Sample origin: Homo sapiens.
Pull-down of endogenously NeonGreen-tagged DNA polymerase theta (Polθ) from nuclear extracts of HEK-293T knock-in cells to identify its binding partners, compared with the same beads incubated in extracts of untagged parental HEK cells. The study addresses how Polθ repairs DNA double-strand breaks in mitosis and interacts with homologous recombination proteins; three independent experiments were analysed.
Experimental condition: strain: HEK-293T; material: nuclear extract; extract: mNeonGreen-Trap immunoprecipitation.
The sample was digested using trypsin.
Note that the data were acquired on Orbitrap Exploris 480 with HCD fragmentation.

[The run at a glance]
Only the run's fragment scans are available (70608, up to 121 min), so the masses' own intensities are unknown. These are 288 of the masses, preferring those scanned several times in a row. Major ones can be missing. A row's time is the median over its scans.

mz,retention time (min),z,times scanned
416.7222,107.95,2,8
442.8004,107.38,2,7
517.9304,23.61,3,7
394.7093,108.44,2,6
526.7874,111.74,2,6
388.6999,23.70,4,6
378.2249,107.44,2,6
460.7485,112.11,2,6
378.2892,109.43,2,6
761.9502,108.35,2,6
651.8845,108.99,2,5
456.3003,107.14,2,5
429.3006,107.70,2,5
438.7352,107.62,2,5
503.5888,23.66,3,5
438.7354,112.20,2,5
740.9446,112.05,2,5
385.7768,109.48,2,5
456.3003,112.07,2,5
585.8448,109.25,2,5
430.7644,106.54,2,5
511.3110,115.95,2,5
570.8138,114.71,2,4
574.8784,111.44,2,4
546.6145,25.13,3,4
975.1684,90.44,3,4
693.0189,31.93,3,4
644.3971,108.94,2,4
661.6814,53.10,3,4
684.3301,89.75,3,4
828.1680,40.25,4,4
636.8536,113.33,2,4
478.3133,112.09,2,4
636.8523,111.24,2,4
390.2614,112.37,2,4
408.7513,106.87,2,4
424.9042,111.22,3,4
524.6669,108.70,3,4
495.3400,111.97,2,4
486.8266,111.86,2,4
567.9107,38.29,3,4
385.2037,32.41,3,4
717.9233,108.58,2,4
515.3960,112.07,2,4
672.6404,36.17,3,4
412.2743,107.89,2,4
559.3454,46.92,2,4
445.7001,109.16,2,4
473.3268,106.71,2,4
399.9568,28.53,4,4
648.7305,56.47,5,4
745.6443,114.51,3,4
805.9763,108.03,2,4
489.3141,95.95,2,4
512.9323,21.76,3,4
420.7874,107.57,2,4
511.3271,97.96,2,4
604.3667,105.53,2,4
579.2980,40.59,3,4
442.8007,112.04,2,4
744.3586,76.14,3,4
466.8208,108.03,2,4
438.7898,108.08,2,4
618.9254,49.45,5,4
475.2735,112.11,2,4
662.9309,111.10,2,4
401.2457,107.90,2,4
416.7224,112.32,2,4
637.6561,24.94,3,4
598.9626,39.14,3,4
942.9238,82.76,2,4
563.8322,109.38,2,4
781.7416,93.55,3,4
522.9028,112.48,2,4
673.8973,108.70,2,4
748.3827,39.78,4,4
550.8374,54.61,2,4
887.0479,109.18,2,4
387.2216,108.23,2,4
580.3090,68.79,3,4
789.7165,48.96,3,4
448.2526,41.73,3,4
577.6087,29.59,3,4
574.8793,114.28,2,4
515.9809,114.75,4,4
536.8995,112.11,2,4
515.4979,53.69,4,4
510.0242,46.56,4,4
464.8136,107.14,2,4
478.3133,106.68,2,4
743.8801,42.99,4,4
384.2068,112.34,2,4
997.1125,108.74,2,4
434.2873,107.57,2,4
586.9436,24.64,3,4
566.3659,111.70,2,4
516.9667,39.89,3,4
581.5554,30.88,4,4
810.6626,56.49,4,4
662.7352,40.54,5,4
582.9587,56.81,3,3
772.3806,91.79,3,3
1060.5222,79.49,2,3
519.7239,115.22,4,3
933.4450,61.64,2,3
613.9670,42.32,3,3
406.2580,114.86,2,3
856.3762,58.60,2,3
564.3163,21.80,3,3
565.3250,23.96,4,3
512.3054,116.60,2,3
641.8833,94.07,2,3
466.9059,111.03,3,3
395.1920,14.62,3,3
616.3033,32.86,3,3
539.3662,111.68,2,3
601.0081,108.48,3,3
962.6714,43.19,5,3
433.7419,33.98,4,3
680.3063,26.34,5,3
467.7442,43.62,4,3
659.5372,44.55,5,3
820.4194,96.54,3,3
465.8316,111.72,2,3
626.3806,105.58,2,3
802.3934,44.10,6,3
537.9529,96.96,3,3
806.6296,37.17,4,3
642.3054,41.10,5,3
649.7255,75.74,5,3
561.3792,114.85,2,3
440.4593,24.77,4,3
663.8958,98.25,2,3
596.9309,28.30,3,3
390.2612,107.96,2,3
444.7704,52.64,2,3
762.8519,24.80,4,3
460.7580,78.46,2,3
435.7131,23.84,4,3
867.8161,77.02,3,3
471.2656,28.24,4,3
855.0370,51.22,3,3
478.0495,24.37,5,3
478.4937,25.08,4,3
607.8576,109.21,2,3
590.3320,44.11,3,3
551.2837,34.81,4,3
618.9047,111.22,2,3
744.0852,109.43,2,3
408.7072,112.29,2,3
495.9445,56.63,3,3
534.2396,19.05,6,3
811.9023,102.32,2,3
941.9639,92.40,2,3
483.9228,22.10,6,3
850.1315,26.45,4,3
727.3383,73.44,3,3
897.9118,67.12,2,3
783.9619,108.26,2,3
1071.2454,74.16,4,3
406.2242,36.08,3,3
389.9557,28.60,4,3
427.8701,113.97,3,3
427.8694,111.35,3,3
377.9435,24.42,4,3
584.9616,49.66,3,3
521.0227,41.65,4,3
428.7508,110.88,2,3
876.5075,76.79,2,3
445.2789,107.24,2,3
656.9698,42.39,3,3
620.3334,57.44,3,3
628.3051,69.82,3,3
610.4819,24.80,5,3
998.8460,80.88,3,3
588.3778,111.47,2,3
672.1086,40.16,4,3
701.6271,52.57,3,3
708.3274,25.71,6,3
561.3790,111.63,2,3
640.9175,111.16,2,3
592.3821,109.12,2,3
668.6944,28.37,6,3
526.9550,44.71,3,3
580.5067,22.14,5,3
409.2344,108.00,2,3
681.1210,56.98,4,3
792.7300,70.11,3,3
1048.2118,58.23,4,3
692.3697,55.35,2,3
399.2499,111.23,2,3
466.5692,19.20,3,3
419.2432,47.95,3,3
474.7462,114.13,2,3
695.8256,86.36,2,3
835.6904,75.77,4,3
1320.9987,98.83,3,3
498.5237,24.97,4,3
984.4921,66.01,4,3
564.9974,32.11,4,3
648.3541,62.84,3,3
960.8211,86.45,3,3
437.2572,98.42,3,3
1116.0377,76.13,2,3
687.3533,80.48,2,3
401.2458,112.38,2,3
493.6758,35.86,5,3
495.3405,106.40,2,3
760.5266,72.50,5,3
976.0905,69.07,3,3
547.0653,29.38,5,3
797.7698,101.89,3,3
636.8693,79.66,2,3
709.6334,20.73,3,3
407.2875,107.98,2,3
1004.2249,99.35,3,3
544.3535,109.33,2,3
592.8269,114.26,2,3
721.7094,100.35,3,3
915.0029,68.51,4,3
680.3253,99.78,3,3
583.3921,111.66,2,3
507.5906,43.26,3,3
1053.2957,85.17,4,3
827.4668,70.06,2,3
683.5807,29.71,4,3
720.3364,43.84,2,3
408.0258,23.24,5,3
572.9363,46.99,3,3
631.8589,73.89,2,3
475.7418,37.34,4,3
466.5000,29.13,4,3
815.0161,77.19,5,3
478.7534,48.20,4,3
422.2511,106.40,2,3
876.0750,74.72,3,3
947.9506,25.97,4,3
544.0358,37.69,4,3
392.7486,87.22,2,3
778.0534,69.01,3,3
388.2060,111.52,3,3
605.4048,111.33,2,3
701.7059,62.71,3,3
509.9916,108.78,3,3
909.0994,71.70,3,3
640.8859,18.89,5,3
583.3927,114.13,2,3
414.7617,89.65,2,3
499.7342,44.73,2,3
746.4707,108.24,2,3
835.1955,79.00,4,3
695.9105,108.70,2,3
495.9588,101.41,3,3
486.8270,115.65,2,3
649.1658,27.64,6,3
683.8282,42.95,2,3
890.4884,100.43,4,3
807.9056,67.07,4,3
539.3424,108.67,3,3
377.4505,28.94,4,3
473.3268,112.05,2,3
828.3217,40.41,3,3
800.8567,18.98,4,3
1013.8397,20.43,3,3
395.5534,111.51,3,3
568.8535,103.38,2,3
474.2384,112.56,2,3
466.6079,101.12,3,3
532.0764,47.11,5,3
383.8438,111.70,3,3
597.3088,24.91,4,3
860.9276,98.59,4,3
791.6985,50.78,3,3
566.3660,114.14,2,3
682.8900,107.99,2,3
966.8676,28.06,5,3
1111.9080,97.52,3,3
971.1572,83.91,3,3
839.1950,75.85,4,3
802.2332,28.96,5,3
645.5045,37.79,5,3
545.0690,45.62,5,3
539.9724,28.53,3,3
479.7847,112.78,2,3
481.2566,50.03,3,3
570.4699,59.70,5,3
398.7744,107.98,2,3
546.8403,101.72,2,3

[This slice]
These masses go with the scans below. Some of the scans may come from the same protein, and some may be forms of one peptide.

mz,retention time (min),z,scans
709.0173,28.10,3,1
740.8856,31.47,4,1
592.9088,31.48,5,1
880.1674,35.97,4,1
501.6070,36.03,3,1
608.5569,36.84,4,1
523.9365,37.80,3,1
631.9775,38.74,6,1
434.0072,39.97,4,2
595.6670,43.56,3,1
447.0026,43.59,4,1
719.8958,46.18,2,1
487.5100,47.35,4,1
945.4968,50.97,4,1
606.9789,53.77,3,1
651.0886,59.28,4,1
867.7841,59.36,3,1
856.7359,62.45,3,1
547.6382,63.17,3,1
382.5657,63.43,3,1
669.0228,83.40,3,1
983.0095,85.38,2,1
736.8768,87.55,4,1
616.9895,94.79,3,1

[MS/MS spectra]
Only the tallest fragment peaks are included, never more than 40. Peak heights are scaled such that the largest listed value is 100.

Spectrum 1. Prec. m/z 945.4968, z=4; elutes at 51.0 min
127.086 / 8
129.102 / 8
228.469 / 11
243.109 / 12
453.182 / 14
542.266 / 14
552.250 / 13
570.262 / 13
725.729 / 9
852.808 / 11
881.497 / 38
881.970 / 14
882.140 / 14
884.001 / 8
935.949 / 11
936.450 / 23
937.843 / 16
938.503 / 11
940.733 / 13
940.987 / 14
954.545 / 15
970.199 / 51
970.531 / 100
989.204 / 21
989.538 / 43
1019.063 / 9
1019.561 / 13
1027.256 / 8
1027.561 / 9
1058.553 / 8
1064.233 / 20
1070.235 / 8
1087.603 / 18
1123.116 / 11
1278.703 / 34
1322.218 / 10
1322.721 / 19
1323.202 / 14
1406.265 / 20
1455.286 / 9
Fragment annotation:
| m/z | ion |
|---|---|
| 954.545 | y18++ |
| 1019.063 | y19++ |
| 1087.603 | y20++ |
| 1123.116 | y21++ |
| 1278.703 | y24++ |
| 852.808 | y24+++ |
| 1322.218 | y25++ |
| 1406.265 | y27++ |
| 937.843 | y27+++ |
| 970.199 | y28+++ |
| 989.204 | y29+++ |
| 243.109 | b4 |
| 570.262 | b9 |
| 129.102 | y1-H2O |
| 453.182 | b8-H2O |
| 552.250 | b9-H2O |
| 542.266 | a9 |
| 940.733 | p-NH3++++ |
| 940.987 | p-NH3++++ isotope |
| 970.531 | y28+++ isotope |
| 989.538 | y29+++ isotope |
| 1019.561 | y19++ isotope |
| 1322.721 | y25++ isotope |
Suggested sequence: AGGGGGGGVQNGPPASPTLAHEAAPLPAGRPRPTTNLFTK selected as M+2
Confidence in the match: good, 85%

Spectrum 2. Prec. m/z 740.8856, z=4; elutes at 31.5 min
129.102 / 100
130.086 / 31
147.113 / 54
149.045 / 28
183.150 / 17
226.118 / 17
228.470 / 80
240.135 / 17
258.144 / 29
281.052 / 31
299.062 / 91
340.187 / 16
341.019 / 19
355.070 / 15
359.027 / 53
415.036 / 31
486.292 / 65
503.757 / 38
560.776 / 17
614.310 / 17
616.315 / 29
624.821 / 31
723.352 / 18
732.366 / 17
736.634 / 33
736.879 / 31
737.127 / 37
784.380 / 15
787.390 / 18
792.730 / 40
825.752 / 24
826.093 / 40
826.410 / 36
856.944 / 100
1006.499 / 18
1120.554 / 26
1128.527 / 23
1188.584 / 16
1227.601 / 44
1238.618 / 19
Fragment annotation:
| m/z | ion |
|---|---|
| 147.113 | y1 |
| 486.292 | y4 |
| 856.944 | y15++ |
| 1006.499 | b8 |
| 503.757 | b8++ |
| 1120.554 | b9 |
| 560.776 | b9++ |
| 624.821 | b10++ |
| 1188.584 | b20++ |
| 792.730 | b20+++ |
| 825.752 | b21+++ |
| 129.102 | y1-H2O |
| 130.086 | y1-NH3 |
| 258.144 | y2-H2O |
| 616.315 | b10-NH3++ |
| 736.634 | p-NH3++++ |
| 340.187 | int(PLE) |
| 736.879 | p-NH3++++ isotope |
| 737.127 | p-NH3++++ 2nd isotope |
| 826.093 | b21+++ isotope |
Suggested sequence: HIRLENNENKPVTNSRDTQEVPLEK
Confidence in the match: good, 90%

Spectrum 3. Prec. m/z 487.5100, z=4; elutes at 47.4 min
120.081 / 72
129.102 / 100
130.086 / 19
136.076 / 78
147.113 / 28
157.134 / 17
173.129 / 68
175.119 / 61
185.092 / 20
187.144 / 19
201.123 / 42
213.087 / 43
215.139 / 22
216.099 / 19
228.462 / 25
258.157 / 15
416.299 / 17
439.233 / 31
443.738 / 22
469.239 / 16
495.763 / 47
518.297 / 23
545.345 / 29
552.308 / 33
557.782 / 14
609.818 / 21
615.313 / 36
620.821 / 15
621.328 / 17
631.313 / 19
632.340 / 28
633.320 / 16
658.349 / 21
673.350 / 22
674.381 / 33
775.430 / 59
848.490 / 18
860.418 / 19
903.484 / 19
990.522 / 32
Fragment annotation:
| m/z | ion |
|---|---|
| 175.119 | y1 |
| 416.299 | y3 |
| 545.345 | y4 |
| 674.381 | y5 |
| 775.430 | y6 |
| 903.484 | y7 |
| 990.522 | y8 |
| 495.763 | y8++ |
| 552.308 | y9++ |
| 609.818 | y10++ |
| 658.349 | y11++ |
| 439.233 | y11+++ |
| 518.297 | b4 |
| 632.340 | b5 |
| 443.738 | y7-NH3++ |
| 258.157 | b2-H2O |
| 615.313 | b5-NH3 |
| 173.129 | int(LS-CO) |
| 185.092 | int(PD-CO) |
| 201.123 | int(LS) |
| 213.087 | int(PD) |
| 216.099 | int(SQ) |
| 120.081 | imm F |
Suggested sequence: KFLENPDLSQTEEKLR
Confidence in the match: firm, 99%

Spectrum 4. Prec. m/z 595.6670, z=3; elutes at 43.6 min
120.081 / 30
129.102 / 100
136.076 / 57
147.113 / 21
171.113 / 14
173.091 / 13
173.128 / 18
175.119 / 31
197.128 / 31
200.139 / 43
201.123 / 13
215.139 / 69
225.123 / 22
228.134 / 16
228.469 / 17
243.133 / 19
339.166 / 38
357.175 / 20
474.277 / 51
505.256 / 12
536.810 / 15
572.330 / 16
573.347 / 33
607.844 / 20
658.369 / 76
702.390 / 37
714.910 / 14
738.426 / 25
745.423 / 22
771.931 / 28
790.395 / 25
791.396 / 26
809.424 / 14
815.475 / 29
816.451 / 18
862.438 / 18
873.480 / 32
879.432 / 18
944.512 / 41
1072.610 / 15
Fragment annotation:
| m/z | ion |
|---|---|
| 147.113 | y1 |
| 474.277 | y5 |
| 573.347 | y6 |
| 702.390 | y7 |
| 815.475 | y8 |
| 944.512 | y9 |
| 1072.610 | y10 |
| 536.810 | y10++ |
| 572.330 | y11++ |
| 607.844 | y12++ |
| 658.369 | y13++ |
| 714.910 | y14++ |
| 771.931 | y15++ |
| 243.133 | b2 |
| 357.175 | b3 |
| 129.102 | y1-H2O |
| 225.123 | b2-H2O |
| 339.166 | b3-H2O |
| 215.139 | a2 |
| 173.091 | int(TA) |
| 200.139 | int(AK) |
| 228.134 | int(LN) |
Suggested sequence: ELNITAAKEIEVGGGRK
Confidence in the match: firm, 99%

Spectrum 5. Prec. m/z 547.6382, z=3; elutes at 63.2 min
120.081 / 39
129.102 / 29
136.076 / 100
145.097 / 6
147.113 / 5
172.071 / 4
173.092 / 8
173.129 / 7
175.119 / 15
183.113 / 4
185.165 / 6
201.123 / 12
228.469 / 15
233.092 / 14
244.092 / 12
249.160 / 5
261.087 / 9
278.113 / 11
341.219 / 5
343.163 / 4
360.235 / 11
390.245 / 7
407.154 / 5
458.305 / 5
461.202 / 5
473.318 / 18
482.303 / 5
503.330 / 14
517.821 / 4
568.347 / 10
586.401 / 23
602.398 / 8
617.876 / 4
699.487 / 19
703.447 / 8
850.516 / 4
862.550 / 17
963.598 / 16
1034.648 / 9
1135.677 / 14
Fragment annotation:
| m/z | ion |
|---|---|
| 147.113 | y1 |
| 360.235 | y3 |
| 473.318 | y4 |
| 586.401 | y5 |
| 699.487 | y6 |
| 862.550 | y7 |
| 963.598 | y8 |
| 482.303 | y8++ |
| 517.821 | y9++ |
| 1135.677 | y10 |
| 568.347 | y10++ |
| 617.876 | y11++ |
| 278.113 | b2 |
| 407.154 | b3 |
| 129.102 | y1-H2O |
| 261.087 | b2-NH3 |
| 145.097 | int(TA-CO) |
| 173.092 | int(TA) |
| 173.129 | int(VT-CO) |
| 183.113 | int(VT-H2O) |
| 201.123 | int(VT) |
| 244.092 | int(NE) |
| 343.163 | int(NEV) |
| 136.076 | imm Y |
Suggested sequence: YNEVTATYLLLGRK
Confidence in the match: firm, 99%
Apparently also in the isolation window: NGETSLKPEDFDFTVLSKR, 4+, precursor 546.53. Ions: b2 172.071, y1 175.119, y3 390.245, y4 503.330, y5 602.398, y6 703.447, y7 850.516

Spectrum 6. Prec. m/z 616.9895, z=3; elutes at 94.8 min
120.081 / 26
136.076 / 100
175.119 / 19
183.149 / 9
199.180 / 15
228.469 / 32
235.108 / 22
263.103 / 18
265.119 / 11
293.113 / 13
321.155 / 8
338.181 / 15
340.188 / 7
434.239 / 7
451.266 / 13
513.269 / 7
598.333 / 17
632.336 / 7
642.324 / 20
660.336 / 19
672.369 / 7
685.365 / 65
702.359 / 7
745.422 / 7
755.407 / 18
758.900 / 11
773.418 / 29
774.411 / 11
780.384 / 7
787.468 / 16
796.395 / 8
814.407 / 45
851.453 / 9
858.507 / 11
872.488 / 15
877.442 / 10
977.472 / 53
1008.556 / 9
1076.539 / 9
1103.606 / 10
Fragment annotation:
| m/z | ion |
|---|---|
| 175.119 | y1 |
| 338.181 | y2 |
| 451.266 | y3 |
| 598.333 | y4 |
| 685.365 | y5 |
| 814.407 | y6 |
| 977.472 | y7 |
| 1076.539 | y8 |
| 513.269 | b6 |
| 660.336 | b7 |
| 773.418 | b8 |
| 872.488 | b9 |
| 321.155 | y2-NH3 |
| 434.239 | y3-NH3 |
| 796.395 | y6-H2O |
| 642.324 | b7-H2O |
| 755.407 | b8-H2O |
| 632.336 | a7 |
| 745.422 | a8 |
| 235.108 | int(SF) |
| 265.119 | int(YE-CO) |
| 293.113 | int(YE) |
| 120.081 | imm F |
| 136.076 | imm Y |
Suggested sequence: TPLGGSFLVYESFLYR
Confidence in the match: firm, 99%

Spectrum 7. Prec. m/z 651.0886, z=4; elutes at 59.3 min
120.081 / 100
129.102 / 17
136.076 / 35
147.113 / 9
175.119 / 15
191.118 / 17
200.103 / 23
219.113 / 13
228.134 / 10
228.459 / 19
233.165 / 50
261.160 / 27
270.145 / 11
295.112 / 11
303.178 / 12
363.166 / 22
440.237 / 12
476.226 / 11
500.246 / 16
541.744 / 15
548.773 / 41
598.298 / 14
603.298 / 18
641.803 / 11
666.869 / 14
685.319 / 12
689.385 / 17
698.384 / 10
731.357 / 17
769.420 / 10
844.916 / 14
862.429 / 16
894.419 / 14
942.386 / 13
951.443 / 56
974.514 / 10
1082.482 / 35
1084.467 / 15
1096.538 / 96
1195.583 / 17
Fragment annotation:
| m/z | ion |
|---|---|
| 147.113 | y1 |
| 666.869 | y11++ |
| 698.384 | b6 |
| 769.420 | b7 |
| 129.102 | y1-H2O |
| 191.118 | b3-H2O++ |
| 440.237 | b8-H2O++ |
| 120.081 | imm F |
Suggested sequence: ERLPTTAQQEDPEKIQVQLCFK
Confidence in the match: tentative, 60%

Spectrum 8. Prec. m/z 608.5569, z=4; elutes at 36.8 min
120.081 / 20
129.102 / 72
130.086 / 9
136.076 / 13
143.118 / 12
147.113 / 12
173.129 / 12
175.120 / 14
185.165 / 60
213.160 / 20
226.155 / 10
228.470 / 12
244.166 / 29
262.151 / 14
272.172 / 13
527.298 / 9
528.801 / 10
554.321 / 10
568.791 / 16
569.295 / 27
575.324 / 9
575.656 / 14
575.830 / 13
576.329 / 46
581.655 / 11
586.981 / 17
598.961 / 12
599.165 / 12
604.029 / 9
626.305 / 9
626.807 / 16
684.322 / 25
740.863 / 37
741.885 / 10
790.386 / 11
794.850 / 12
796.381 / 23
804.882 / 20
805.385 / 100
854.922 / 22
Fragment annotation:
| m/z | ion |
|---|---|
| 175.120 | y1 |
| 527.298 | y9++ |
| 626.305 | y5-NH3 |
| 143.118 | a2 |
Suggested sequence: GLPPSSPM[Oxidation]VSSAHNPNKAEIPER
Confidence in the match: tentative, 50%
Next best: DSSGTKPANKRPMSSPEMKSAPK [speculative, 20%]
Different peptides fit this precursor.

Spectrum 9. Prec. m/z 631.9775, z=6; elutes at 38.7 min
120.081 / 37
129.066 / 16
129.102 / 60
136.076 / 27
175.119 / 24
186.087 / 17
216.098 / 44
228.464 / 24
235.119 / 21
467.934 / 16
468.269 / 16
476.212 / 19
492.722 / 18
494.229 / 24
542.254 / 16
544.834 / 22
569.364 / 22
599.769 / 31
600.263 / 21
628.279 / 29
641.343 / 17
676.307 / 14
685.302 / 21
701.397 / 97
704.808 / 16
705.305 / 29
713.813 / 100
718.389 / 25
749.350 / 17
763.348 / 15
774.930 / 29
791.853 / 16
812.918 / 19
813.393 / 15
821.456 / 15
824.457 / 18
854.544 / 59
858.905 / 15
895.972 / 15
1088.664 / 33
Fragment annotation:
| m/z | ion |
|---|---|
| 175.119 | y1 |
| 854.544 | y7 |
| 1088.664 | y9 |
| 544.834 | y9++ |
| 701.397 | y12++ |
| 467.934 | y12+++ |
| 895.972 | y17++ |
| 676.307 | b7 |
| 492.722 | b10++ |
| 542.254 | b11++ |
| 599.769 | b12++ |
| 628.279 | b13++ |
| 685.302 | b14++ |
| 713.813 | b15++ |
| 476.212 | b15+++ |
| 763.348 | b16++ |
| 791.853 | b17++ |
| 704.808 | b15-H2O++ |
| 705.305 | b15-NH3++ |
| 129.066 | int(AG) |
| 186.087 | int(GQ) |
| 216.098 | int(QS) |
| 235.119 | int(PH) |
| 120.081 | imm F |
| 468.269 | y12+++ isotope |
Suggested sequence: NRGSGFGHNGVDGNGVGQSQAGSGSTPSEPHPVLEKLR
Confidence in the match: good, 90%

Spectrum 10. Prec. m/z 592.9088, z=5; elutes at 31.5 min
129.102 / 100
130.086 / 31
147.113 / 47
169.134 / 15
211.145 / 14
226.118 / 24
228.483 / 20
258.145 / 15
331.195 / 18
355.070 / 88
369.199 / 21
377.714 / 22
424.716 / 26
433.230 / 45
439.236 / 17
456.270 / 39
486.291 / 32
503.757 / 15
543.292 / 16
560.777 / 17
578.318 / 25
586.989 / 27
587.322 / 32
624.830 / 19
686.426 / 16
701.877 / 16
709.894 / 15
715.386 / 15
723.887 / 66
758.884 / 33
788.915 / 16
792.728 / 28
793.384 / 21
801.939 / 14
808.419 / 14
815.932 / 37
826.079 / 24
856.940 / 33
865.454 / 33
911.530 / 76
Same neutral mass as scan 2, in a different charge state and at about the same time. Recurring here: that scan's b8++, b9++, b10++, b20+++, y1, y4 and y15++.
Fragment annotation:
| m/z | ion |
|---|---|
| 147.113 | y1 |
| 486.291 | y4 |
| 758.884 | y13++ |
| 808.419 | y14++ |
| 856.940 | y15++ |
| 439.236 | b7++ |
| 503.757 | b8++ |
| 560.777 | b9++ |
| 624.830 | b10++ |
| 792.728 | b20+++ |
| 129.102 | y1-H2O |
| 130.086 | y1-NH3 |
| 258.145 | y2-H2O |
Suggested sequence: HIRLENNENKPVTNSRDTQEVPLEK
Confidence in the match: good, 90%

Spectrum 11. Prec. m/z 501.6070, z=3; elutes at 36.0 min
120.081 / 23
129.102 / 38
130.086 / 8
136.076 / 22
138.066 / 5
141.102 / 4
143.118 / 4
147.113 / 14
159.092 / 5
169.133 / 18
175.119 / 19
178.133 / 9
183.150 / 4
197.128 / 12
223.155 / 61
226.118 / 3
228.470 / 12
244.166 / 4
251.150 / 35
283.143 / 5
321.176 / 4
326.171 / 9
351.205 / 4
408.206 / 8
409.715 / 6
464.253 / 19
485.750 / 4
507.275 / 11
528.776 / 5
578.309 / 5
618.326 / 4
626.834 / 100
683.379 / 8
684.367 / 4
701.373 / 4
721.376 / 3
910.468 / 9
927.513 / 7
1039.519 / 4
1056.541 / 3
Fragment annotation:
| m/z | ion |
|---|---|
| 175.119 | y1 |
| 351.205 | y5++ |
| 464.253 | y7++ |
| 1056.541 | y8 |
| 528.776 | y8++ |
| 578.309 | y9++ |
| 626.834 | y10++ |
| 683.379 | y11++ |
| 251.150 | b2 |
| 910.468 | y7-NH3 |
| 1039.519 | y8-NH3 |
| 618.326 | y10-NH3++ |
| 223.155 | a2 |
| 169.133 | int(PV-CO) |
| 197.128 | int(PV) |
| 326.171 | int(PVE) |
Suggested sequence: HLPVEPEELQRR
Confidence in the match: firm, 99%

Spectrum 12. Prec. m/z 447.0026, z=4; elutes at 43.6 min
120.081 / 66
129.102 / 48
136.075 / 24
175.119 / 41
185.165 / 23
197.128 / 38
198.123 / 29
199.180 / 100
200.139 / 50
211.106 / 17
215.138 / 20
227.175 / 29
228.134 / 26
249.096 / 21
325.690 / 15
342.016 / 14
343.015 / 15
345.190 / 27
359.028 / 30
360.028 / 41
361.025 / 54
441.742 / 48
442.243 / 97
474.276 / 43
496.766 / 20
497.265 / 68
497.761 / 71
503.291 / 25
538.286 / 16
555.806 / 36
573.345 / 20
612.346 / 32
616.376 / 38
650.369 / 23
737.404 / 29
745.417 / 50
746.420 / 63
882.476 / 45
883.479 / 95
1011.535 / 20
Fragment annotation:
| m/z | ion |
|---|---|
| 474.276 | y5 |
| 573.345 | y6 |
| 129.102 | y1-H2O |
| 215.138 | a2 |
Suggested sequence: ELNITAAKEIEVGGGRK
Confidence in the match: tentative, 60%
Apparently also in the isolation window: LLVQHEINTLR, 3+, precursor 445.93. Ions: y1 175.119, b2 227.175, y4 503.291, y5 616.376, y6 745.417, y7 882.476

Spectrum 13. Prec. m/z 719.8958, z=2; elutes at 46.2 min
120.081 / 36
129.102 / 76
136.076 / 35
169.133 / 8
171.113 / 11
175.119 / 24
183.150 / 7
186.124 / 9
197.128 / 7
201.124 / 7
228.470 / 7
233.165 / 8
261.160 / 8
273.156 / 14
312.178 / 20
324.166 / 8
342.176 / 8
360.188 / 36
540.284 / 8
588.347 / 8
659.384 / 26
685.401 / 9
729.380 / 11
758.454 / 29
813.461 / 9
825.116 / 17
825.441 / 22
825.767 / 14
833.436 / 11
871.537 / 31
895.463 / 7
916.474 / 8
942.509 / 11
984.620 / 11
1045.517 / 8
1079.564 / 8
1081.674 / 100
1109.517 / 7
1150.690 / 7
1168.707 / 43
Fragment annotation:
| m/z | ion |
|---|---|
| 813.461 | y6 |
| 942.509 | y7 |
| 1079.564 | y8 |
| 540.284 | y8++ |
| 261.160 | b2 |
| 129.102 | y1-H2O |
| 233.165 | a2 |
| 120.081 | imm F |
| 136.076 | imm Y |
Suggested sequence: FLVHESFLYRK
Confidence in the match: good, 90%

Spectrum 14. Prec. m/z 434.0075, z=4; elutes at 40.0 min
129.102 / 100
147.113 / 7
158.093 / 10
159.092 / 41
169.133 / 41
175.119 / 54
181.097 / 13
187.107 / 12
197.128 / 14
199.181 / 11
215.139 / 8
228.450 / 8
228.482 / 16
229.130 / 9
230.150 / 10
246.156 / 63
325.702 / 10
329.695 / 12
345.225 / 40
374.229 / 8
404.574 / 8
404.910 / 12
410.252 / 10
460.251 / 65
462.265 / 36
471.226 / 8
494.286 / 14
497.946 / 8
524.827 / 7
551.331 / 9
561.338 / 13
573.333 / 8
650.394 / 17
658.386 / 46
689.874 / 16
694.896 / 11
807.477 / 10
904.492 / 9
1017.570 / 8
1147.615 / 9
Fragment annotation:
| m/z | ion |
|---|---|
| 175.119 | y1 |
| 246.156 | y2 |
| 181.097 | y3++ |
| 650.394 | b6 |
| 325.702 | b6++ |
| 158.093 | y1-NH3 |
| 229.130 | y2-NH3 |
Suggested sequence: RVPLSPLSLLAGPADAR
Confidence in the match: good, 85%

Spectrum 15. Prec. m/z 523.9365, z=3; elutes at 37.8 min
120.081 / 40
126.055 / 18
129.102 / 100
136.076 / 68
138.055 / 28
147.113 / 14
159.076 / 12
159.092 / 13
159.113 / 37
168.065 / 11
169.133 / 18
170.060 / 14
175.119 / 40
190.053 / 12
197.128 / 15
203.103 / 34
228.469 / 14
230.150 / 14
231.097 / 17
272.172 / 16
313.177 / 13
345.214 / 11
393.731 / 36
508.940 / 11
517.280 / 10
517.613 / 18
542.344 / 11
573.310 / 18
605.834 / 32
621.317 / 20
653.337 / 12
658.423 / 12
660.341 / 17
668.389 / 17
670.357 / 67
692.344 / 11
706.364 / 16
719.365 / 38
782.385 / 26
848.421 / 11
Fragment annotation:
| m/z | ion |
|---|---|
| 175.119 | y1 |
| 605.834 | y13++ |
| 670.357 | y14++ |
| 231.097 | b2 |
| 203.103 | a2 |
Suggested sequence: TEEGGDRGAPGLALAR
Confidence in the match: tentative, 60%

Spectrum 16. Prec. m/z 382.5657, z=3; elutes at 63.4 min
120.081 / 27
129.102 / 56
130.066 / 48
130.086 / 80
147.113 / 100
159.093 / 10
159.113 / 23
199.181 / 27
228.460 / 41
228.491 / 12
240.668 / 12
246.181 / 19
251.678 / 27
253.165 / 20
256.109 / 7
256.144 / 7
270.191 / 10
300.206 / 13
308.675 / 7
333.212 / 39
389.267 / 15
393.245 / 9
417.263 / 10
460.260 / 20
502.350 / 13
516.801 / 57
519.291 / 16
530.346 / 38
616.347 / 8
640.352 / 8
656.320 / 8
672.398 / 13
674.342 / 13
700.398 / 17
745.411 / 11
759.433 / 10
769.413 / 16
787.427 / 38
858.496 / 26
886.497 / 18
Fragment annotation:
| m/z | ion |
|---|---|
| 147.113 | y1 |
| 246.181 | y2 |
| 333.212 | y3 |
| 519.291 | y4 |
| 616.347 | y5 |
| 308.675 | y5++ |
| 460.260 | y7++ |
| 516.801 | y8++ |
| 530.346 | b4 |
| 129.102 | y1-H2O |
| 130.086 | y1-NH3 |
| 199.181 | a2 |
| 502.350 | a4 |
| 270.191 | int(LR) |
| 417.263 | int(LRF) |
| 120.081 | imm F |
| 159.093 | imm W |
Suggested sequence: LLRFPWSVK
Confidence in the match: firm, 99%

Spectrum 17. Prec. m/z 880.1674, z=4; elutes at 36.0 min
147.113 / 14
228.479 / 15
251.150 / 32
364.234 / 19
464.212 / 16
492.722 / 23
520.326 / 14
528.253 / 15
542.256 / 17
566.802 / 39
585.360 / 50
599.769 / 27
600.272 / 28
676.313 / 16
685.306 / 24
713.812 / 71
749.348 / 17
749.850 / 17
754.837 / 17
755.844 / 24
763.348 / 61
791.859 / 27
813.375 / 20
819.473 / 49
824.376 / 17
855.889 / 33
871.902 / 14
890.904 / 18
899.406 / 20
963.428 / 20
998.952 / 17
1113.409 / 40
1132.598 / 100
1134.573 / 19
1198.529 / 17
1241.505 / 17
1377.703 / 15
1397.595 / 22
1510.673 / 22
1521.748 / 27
Against scan 9, the neutral mass is about 269.18 Da lighter. The peaks in common include that scan's b7, b10++, b11++, b12++, b14++, b15++, b16++ and b17++. Shifted by that mass, divided by the ion's charge: scan 9's y7 to 585.360 (y5 here), y9 to 819.473 (y7 here), y12++ to 566.802 (y10++ here).
Fragment annotation:
| m/z | ion |
|---|---|
| 147.113 | y1 |
| 585.360 | y5 |
| 819.473 | y7 |
| 1132.598 | y10 |
| 566.802 | y10++ |
| 1377.703 | y13 |
| 1521.748 | y15 |
| 676.313 | b7 |
| 813.375 | b8 |
| 464.212 | b9++ |
| 492.722 | b10++ |
| 542.256 | b11++ |
| 1198.529 | b12 |
| 599.769 | b12++ |
| 685.306 | b14++ |
| 713.812 | b15++ |
| 763.348 | b16++ |
| 791.859 | b17++ |
| 855.889 | b18++ |
| 899.406 | b19++ |
| 963.428 | b20++ |
| 998.952 | b21++ |
| 754.837 | b16-NH3++ |
| 600.272 | b12++ isotope |
Suggested sequence: NRGSGFGHNGVDGNGVGQSQAGSGSTPSEPHPVLEK
Confidence in the match: firm, 99%

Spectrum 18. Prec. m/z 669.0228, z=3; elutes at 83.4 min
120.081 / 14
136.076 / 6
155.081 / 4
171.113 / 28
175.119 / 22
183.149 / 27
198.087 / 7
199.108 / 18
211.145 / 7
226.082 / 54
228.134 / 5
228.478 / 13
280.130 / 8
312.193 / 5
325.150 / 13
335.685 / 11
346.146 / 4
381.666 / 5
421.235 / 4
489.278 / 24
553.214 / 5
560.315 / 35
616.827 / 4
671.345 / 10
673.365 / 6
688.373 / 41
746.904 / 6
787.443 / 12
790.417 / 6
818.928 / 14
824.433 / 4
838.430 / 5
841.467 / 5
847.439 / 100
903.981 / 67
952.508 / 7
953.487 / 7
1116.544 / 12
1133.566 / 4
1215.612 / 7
Relative to scan 6, the neutral mass is about 156.10 Da heavier. The peaks in common include that scan's y1. Moved by the same mass: scan 6's y5 to 841.467 (y6 here), y7 to 1133.566 (y8 here).
Fragment annotation:
| m/z | ion |
|---|---|
| 175.119 | y1 |
| 841.467 | y6 |
| 421.235 | y6++ |
| 1133.566 | y8 |
| 616.827 | y9++ |
| 673.365 | y10++ |
| 746.904 | y11++ |
| 790.417 | y12++ |
| 818.928 | y13++ |
| 847.439 | y14++ |
| 903.981 | y15++ |
| 952.508 | y16++ |
| 199.108 | b2 |
| 312.193 | b3 |
| 824.433 | y6-NH3 |
| 953.487 | y7-NH3 |
| 1116.544 | y8-NH3 |
| 1215.612 | y9-NH3 |
| 838.430 | y14-H2O++ |
| 171.113 | a2 |
| 183.149 | int(PL-CO) |
| 211.145 | int(PL) |
| 228.134 | int(LGG) |
| 120.081 | imm F |
| 136.076 | imm Y |
Suggested sequence: TPLGGSFLVYESFLYRR
Confidence in the match: firm, 99%

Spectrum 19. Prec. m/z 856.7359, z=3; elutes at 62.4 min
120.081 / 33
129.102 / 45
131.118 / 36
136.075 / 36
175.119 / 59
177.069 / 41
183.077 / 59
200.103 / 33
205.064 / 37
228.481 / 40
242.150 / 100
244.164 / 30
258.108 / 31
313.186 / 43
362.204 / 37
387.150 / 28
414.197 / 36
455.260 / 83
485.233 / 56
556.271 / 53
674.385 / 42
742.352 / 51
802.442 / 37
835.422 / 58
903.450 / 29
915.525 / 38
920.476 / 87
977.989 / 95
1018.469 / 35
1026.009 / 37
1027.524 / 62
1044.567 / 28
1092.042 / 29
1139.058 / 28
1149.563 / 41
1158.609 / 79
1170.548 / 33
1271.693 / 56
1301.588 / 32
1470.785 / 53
Fragment annotation:
| m/z | ion |
|---|---|
| 903.450 | y8 |
| 1018.469 | y9 |
| 1026.009 | y18++ |
| 1139.058 | y20++ |
| 205.064 | b2 |
| 177.069 | a2 |
| 136.075 | imm Y |
Suggested sequence: TCSPESQQIYGDIKDVRLDGESQ
Confidence in the match: tentative, 60%

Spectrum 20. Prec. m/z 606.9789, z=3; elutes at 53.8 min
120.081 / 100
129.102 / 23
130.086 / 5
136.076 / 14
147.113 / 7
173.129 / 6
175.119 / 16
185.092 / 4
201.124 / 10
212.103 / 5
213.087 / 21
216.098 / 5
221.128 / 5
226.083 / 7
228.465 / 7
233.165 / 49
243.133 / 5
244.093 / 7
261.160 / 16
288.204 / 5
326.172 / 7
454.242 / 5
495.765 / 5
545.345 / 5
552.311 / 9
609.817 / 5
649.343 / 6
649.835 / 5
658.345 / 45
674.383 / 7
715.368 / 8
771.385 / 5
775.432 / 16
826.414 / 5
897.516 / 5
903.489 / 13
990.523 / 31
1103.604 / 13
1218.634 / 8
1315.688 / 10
Relative to scan 3, this peptide measures about 128.10 Da lighter. The peaks in common include that scan's y5, y6, y7, y8, y8++, y9++, y10++ and y11++. Moved by the same mass: scan 3's y3 to 288.204 (y2 here).
Fragment annotation:
| m/z | ion |
|---|---|
| 175.119 | y1 |
| 288.204 | y2 |
| 545.345 | y4 |
| 674.383 | y5 |
| 775.432 | y6 |
| 903.489 | y7 |
| 990.523 | y8 |
| 495.765 | y8++ |
| 1103.604 | y9 |
| 552.311 | y9++ |
| 1218.634 | y10 |
| 609.817 | y10++ |
| 1315.688 | y11 |
| 658.345 | y11++ |
| 715.368 | y12++ |
| 261.160 | b2 |
| 649.343 | y11-H2O++ |
| 649.835 | y11-NH3++ |
| 233.165 | a2 |
| 173.129 | int(LS-CO) |
| 185.092 | int(PD-CO) |
| 201.124 | int(LS) |
| 212.103 | int(NP) |
| 213.087 | int(PD) |
| 216.098 | int(SQ) |
| 226.083 | int(EN-H2O) |
| 243.133 | int(LE) |
| 244.093 | int(EN) |
| 326.172 | int(PDL) |
| 120.081 | imm F |
Suggested sequence: FLENPDLSQTEEKLR
Confidence in the match: firm, 99%

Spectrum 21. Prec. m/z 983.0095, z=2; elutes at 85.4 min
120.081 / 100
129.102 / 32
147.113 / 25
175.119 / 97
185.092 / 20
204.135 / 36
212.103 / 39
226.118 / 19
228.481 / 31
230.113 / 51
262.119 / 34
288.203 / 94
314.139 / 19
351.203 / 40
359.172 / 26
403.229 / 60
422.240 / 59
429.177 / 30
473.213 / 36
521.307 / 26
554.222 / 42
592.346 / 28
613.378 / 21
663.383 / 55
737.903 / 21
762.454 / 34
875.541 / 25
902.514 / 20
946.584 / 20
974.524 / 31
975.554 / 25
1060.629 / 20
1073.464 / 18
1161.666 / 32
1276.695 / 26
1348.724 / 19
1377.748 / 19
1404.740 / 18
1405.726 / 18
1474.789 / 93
Fragment annotation:
| m/z | ion |
|---|---|
| 147.113 | y1 |
| 204.135 | y2 |
| 351.203 | y3 |
| 422.240 | y4 |
| 521.307 | y5 |
| 592.346 | y6 |
| 663.383 | y7 |
| 762.454 | y8 |
| 875.541 | y9 |
| 946.584 | y10 |
| 1060.629 | y11 |
| 1161.666 | y12 |
| 1276.695 | y13 |
| 1377.748 | y14 |
| 1474.789 | y15 |
| 737.903 | y15++ |
| 230.113 | b2 |
| 129.102 | y1-H2O |
| 212.103 | b2-H2O |
| 359.172 | b3-H2O |
| 473.213 | b4-H2O |
| 1073.464 | b10-NH3 |
| 262.119 | int(FN) |
| 120.081 | imm F |
Suggested sequence: QTFNPTDTNALVAAVAFGK
Confidence in the match: firm, 99%

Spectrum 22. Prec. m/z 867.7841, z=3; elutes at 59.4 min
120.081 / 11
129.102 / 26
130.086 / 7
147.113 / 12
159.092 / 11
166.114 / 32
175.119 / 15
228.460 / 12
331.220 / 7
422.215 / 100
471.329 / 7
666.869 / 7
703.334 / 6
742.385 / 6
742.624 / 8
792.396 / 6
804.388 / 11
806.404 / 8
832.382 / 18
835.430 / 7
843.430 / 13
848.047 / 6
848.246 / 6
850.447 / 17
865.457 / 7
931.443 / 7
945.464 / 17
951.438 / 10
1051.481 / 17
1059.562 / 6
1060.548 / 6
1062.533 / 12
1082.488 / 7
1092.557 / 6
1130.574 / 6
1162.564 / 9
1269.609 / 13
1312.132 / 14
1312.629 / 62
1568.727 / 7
Fragment annotation:
| m/z | ion |
|---|---|
| 147.113 | y1 |
| 865.457 | y7 |
| 666.869 | y11++ |
| 1269.609 | b11 |
| 129.102 | y1-H2O |
| 130.086 | y1-NH3 |
| 120.081 | imm F |
Suggested sequence: ERLPTTAQQEDPEKIQVQLCFK
Confidence in the match: tentative, 60%

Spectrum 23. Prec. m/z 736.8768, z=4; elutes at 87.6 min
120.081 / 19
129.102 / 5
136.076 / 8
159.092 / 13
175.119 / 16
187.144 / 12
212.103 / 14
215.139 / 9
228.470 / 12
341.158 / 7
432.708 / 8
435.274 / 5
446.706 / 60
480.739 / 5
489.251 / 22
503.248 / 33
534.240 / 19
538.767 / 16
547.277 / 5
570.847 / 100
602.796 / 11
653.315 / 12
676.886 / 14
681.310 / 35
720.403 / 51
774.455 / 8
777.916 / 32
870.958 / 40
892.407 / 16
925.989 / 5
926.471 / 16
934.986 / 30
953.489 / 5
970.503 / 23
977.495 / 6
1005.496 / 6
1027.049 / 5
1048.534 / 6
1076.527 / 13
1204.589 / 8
Fragment annotation:
| m/z | ion |
|---|---|
| 175.119 | y1 |
| 435.274 | y3 |
| 774.455 | y6 |
| 570.847 | y9++ |
| 676.886 | y11++ |
| 720.403 | y12++ |
| 777.916 | y13++ |
| 870.958 | y14++ |
| 934.986 | y15++ |
| 970.503 | y16++ |
| 1027.049 | y17++ |
| 534.240 | b4 |
| 681.310 | b5 |
| 341.158 | b5++ |
| 892.407 | b7 |
| 446.706 | b7++ |
| 1005.496 | b8 |
| 503.248 | b8++ |
| 1076.527 | b9 |
| 538.767 | b9++ |
| 1204.589 | b10 |
| 602.796 | b10++ |
| 925.989 | y15-H2O++ |
| 926.471 | y15-NH3++ |
| 653.315 | a5 |
| 977.495 | a8 |
| 1048.534 | a9 |
| 212.103 | int(PN) |
| 120.081 | imm F |
| 159.092 | imm W |
Suggested sequence: [Gln->pyro-Glu]-QREHFPNLAQWDSPDPLRPLEFLR
Confidence in the match: firm, 99%

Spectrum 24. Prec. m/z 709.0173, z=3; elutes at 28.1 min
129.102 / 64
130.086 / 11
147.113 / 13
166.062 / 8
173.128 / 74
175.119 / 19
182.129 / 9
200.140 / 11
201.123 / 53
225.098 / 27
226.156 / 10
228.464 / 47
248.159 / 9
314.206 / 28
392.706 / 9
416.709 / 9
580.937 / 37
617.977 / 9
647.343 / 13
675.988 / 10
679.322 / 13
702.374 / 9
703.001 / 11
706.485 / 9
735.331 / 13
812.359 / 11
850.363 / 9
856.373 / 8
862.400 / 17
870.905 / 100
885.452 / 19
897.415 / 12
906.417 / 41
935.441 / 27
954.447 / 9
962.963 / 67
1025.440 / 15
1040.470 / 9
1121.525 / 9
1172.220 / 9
Fragment annotation:
| m/z | ion |
|---|---|
| 175.119 | y1 |
| 647.343 | y7 |
| 392.706 | y8++ |
| 885.452 | y9 |
| 679.322 | y13++ |
| 870.905 | y17++ |
| 906.417 | y18++ |
| 962.963 | y19++ |
| 201.123 | b2 |
| 314.206 | b3 |
| 862.400 | y17-NH3++ |
| 897.415 | y18-H2O++ |
| 954.447 | y19-NH3++ |
| 173.128 | a2 |
| 703.001 | p-H2O+++ |
Suggested sequence: TVLAPGNDRNSDTHGTLGSGR
Confidence in the match: good, 90%

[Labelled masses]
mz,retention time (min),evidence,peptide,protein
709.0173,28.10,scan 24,TVLAPGNDRNSDTHGTLGSGR,MARK4
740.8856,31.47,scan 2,HIRLENNENKPVTNSRDTQEVPLEK,YTHDF2
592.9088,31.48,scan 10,HIRLENNENKPVTNSRDTQEVPLEK,YTHDF2
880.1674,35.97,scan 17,NRGSGFGHNGVDGNGVGQSQAGSGSTPSEPHPVLEK,YTHDF2
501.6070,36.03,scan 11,HLPVEPEELQRR,METTL17
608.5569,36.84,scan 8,GLPPSSPM[Oxidation]VSSAHNPNKAEIPER (only a guess),"MARK4, if the peptide is right"
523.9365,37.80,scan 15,TEEGGDRGAPGLALAR (uncertain),"MARK4, if the peptide is right"
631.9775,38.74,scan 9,NRGSGFGHNGVDGNGVGQSQAGSGSTPSEPHPVLEKLR,YTHDF2
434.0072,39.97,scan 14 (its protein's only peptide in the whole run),RVPLSPLSLLAGPADAR,CRTC2 (rests on one peptide)
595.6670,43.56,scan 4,ELNITAAKEIEVGGGRK,RPS7
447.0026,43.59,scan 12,ELNITAAKEIEVGGGRK (uncertain),"RPS7, if the peptide is right"
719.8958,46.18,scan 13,FLVHESFLYRK,FLYWCH1
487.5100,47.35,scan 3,KFLENPDLSQTEEKLR,METTL17
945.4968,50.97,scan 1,AGGGGGGGVQNGPPASPTLAHEAAPLPAGRPRPTTNLFTK selected as M+2,MARK4
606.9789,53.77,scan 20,FLENPDLSQTEEKLR,METTL17
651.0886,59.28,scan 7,ERLPTTAQQEDPEKIQVQLCFK (uncertain),"FLYWCH1, if the peptide is right"
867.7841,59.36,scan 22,ERLPTTAQQEDPEKIQVQLCFK (uncertain),"FLYWCH1, if the peptide is right"
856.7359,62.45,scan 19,TCSPESQQIYGDIKDVRLDGESQ (uncertain),"FLYWCH1, if the peptide is right"
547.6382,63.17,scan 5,YNEVTATYLLLGRK,MARK4
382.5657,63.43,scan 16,LLRFPWSVK,MARK4
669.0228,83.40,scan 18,TPLGGSFLVYESFLYRR,FLYWCH1
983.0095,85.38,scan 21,QTFNPTDTNALVAAVAFGK,MED8
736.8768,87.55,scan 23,[Gln->pyro-Glu]-QREHFPNLAQWDSPDPLRPLEFLR,FLYWCH1
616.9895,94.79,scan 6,TPLGGSFLVYESFLYR,FLYWCH1

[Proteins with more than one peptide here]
- Scans 1, 5, 16 and 24: 4 peptides of MAP/microtubule affinity-regulating kinase 4 (MARK4, Q96L34). These scans cover residues 5-25, 357-370, 579-618 and 655-663 of its 752 residues. Scans 8 and 15 may belong here too.
- Scans 2, 9, 10 and 17: 3 peptides of YTH domain-containing family protein 2 (YTHDF2, Q9Y5A9). These scans cover residues 356-393 and 512-536 of its 579 residues.
- Scans 3, 11 and 20: 3 peptides of Ribosome assembly protein METTL17, mitochondrial (METTL17, Q9H7H0). These scans cover residues 98-109 and 116-131 of its 456 residues.
- Scans 6, 13, 18 and 23: 4 peptides of FLYWCH-type zinc finger-containing protein 1 (FLYWCH1, Q4VC44). These scans cover residues 424-440, 579-602 and 609-619 of its 716 residues. Scans 7, 19 and 22 may belong here too.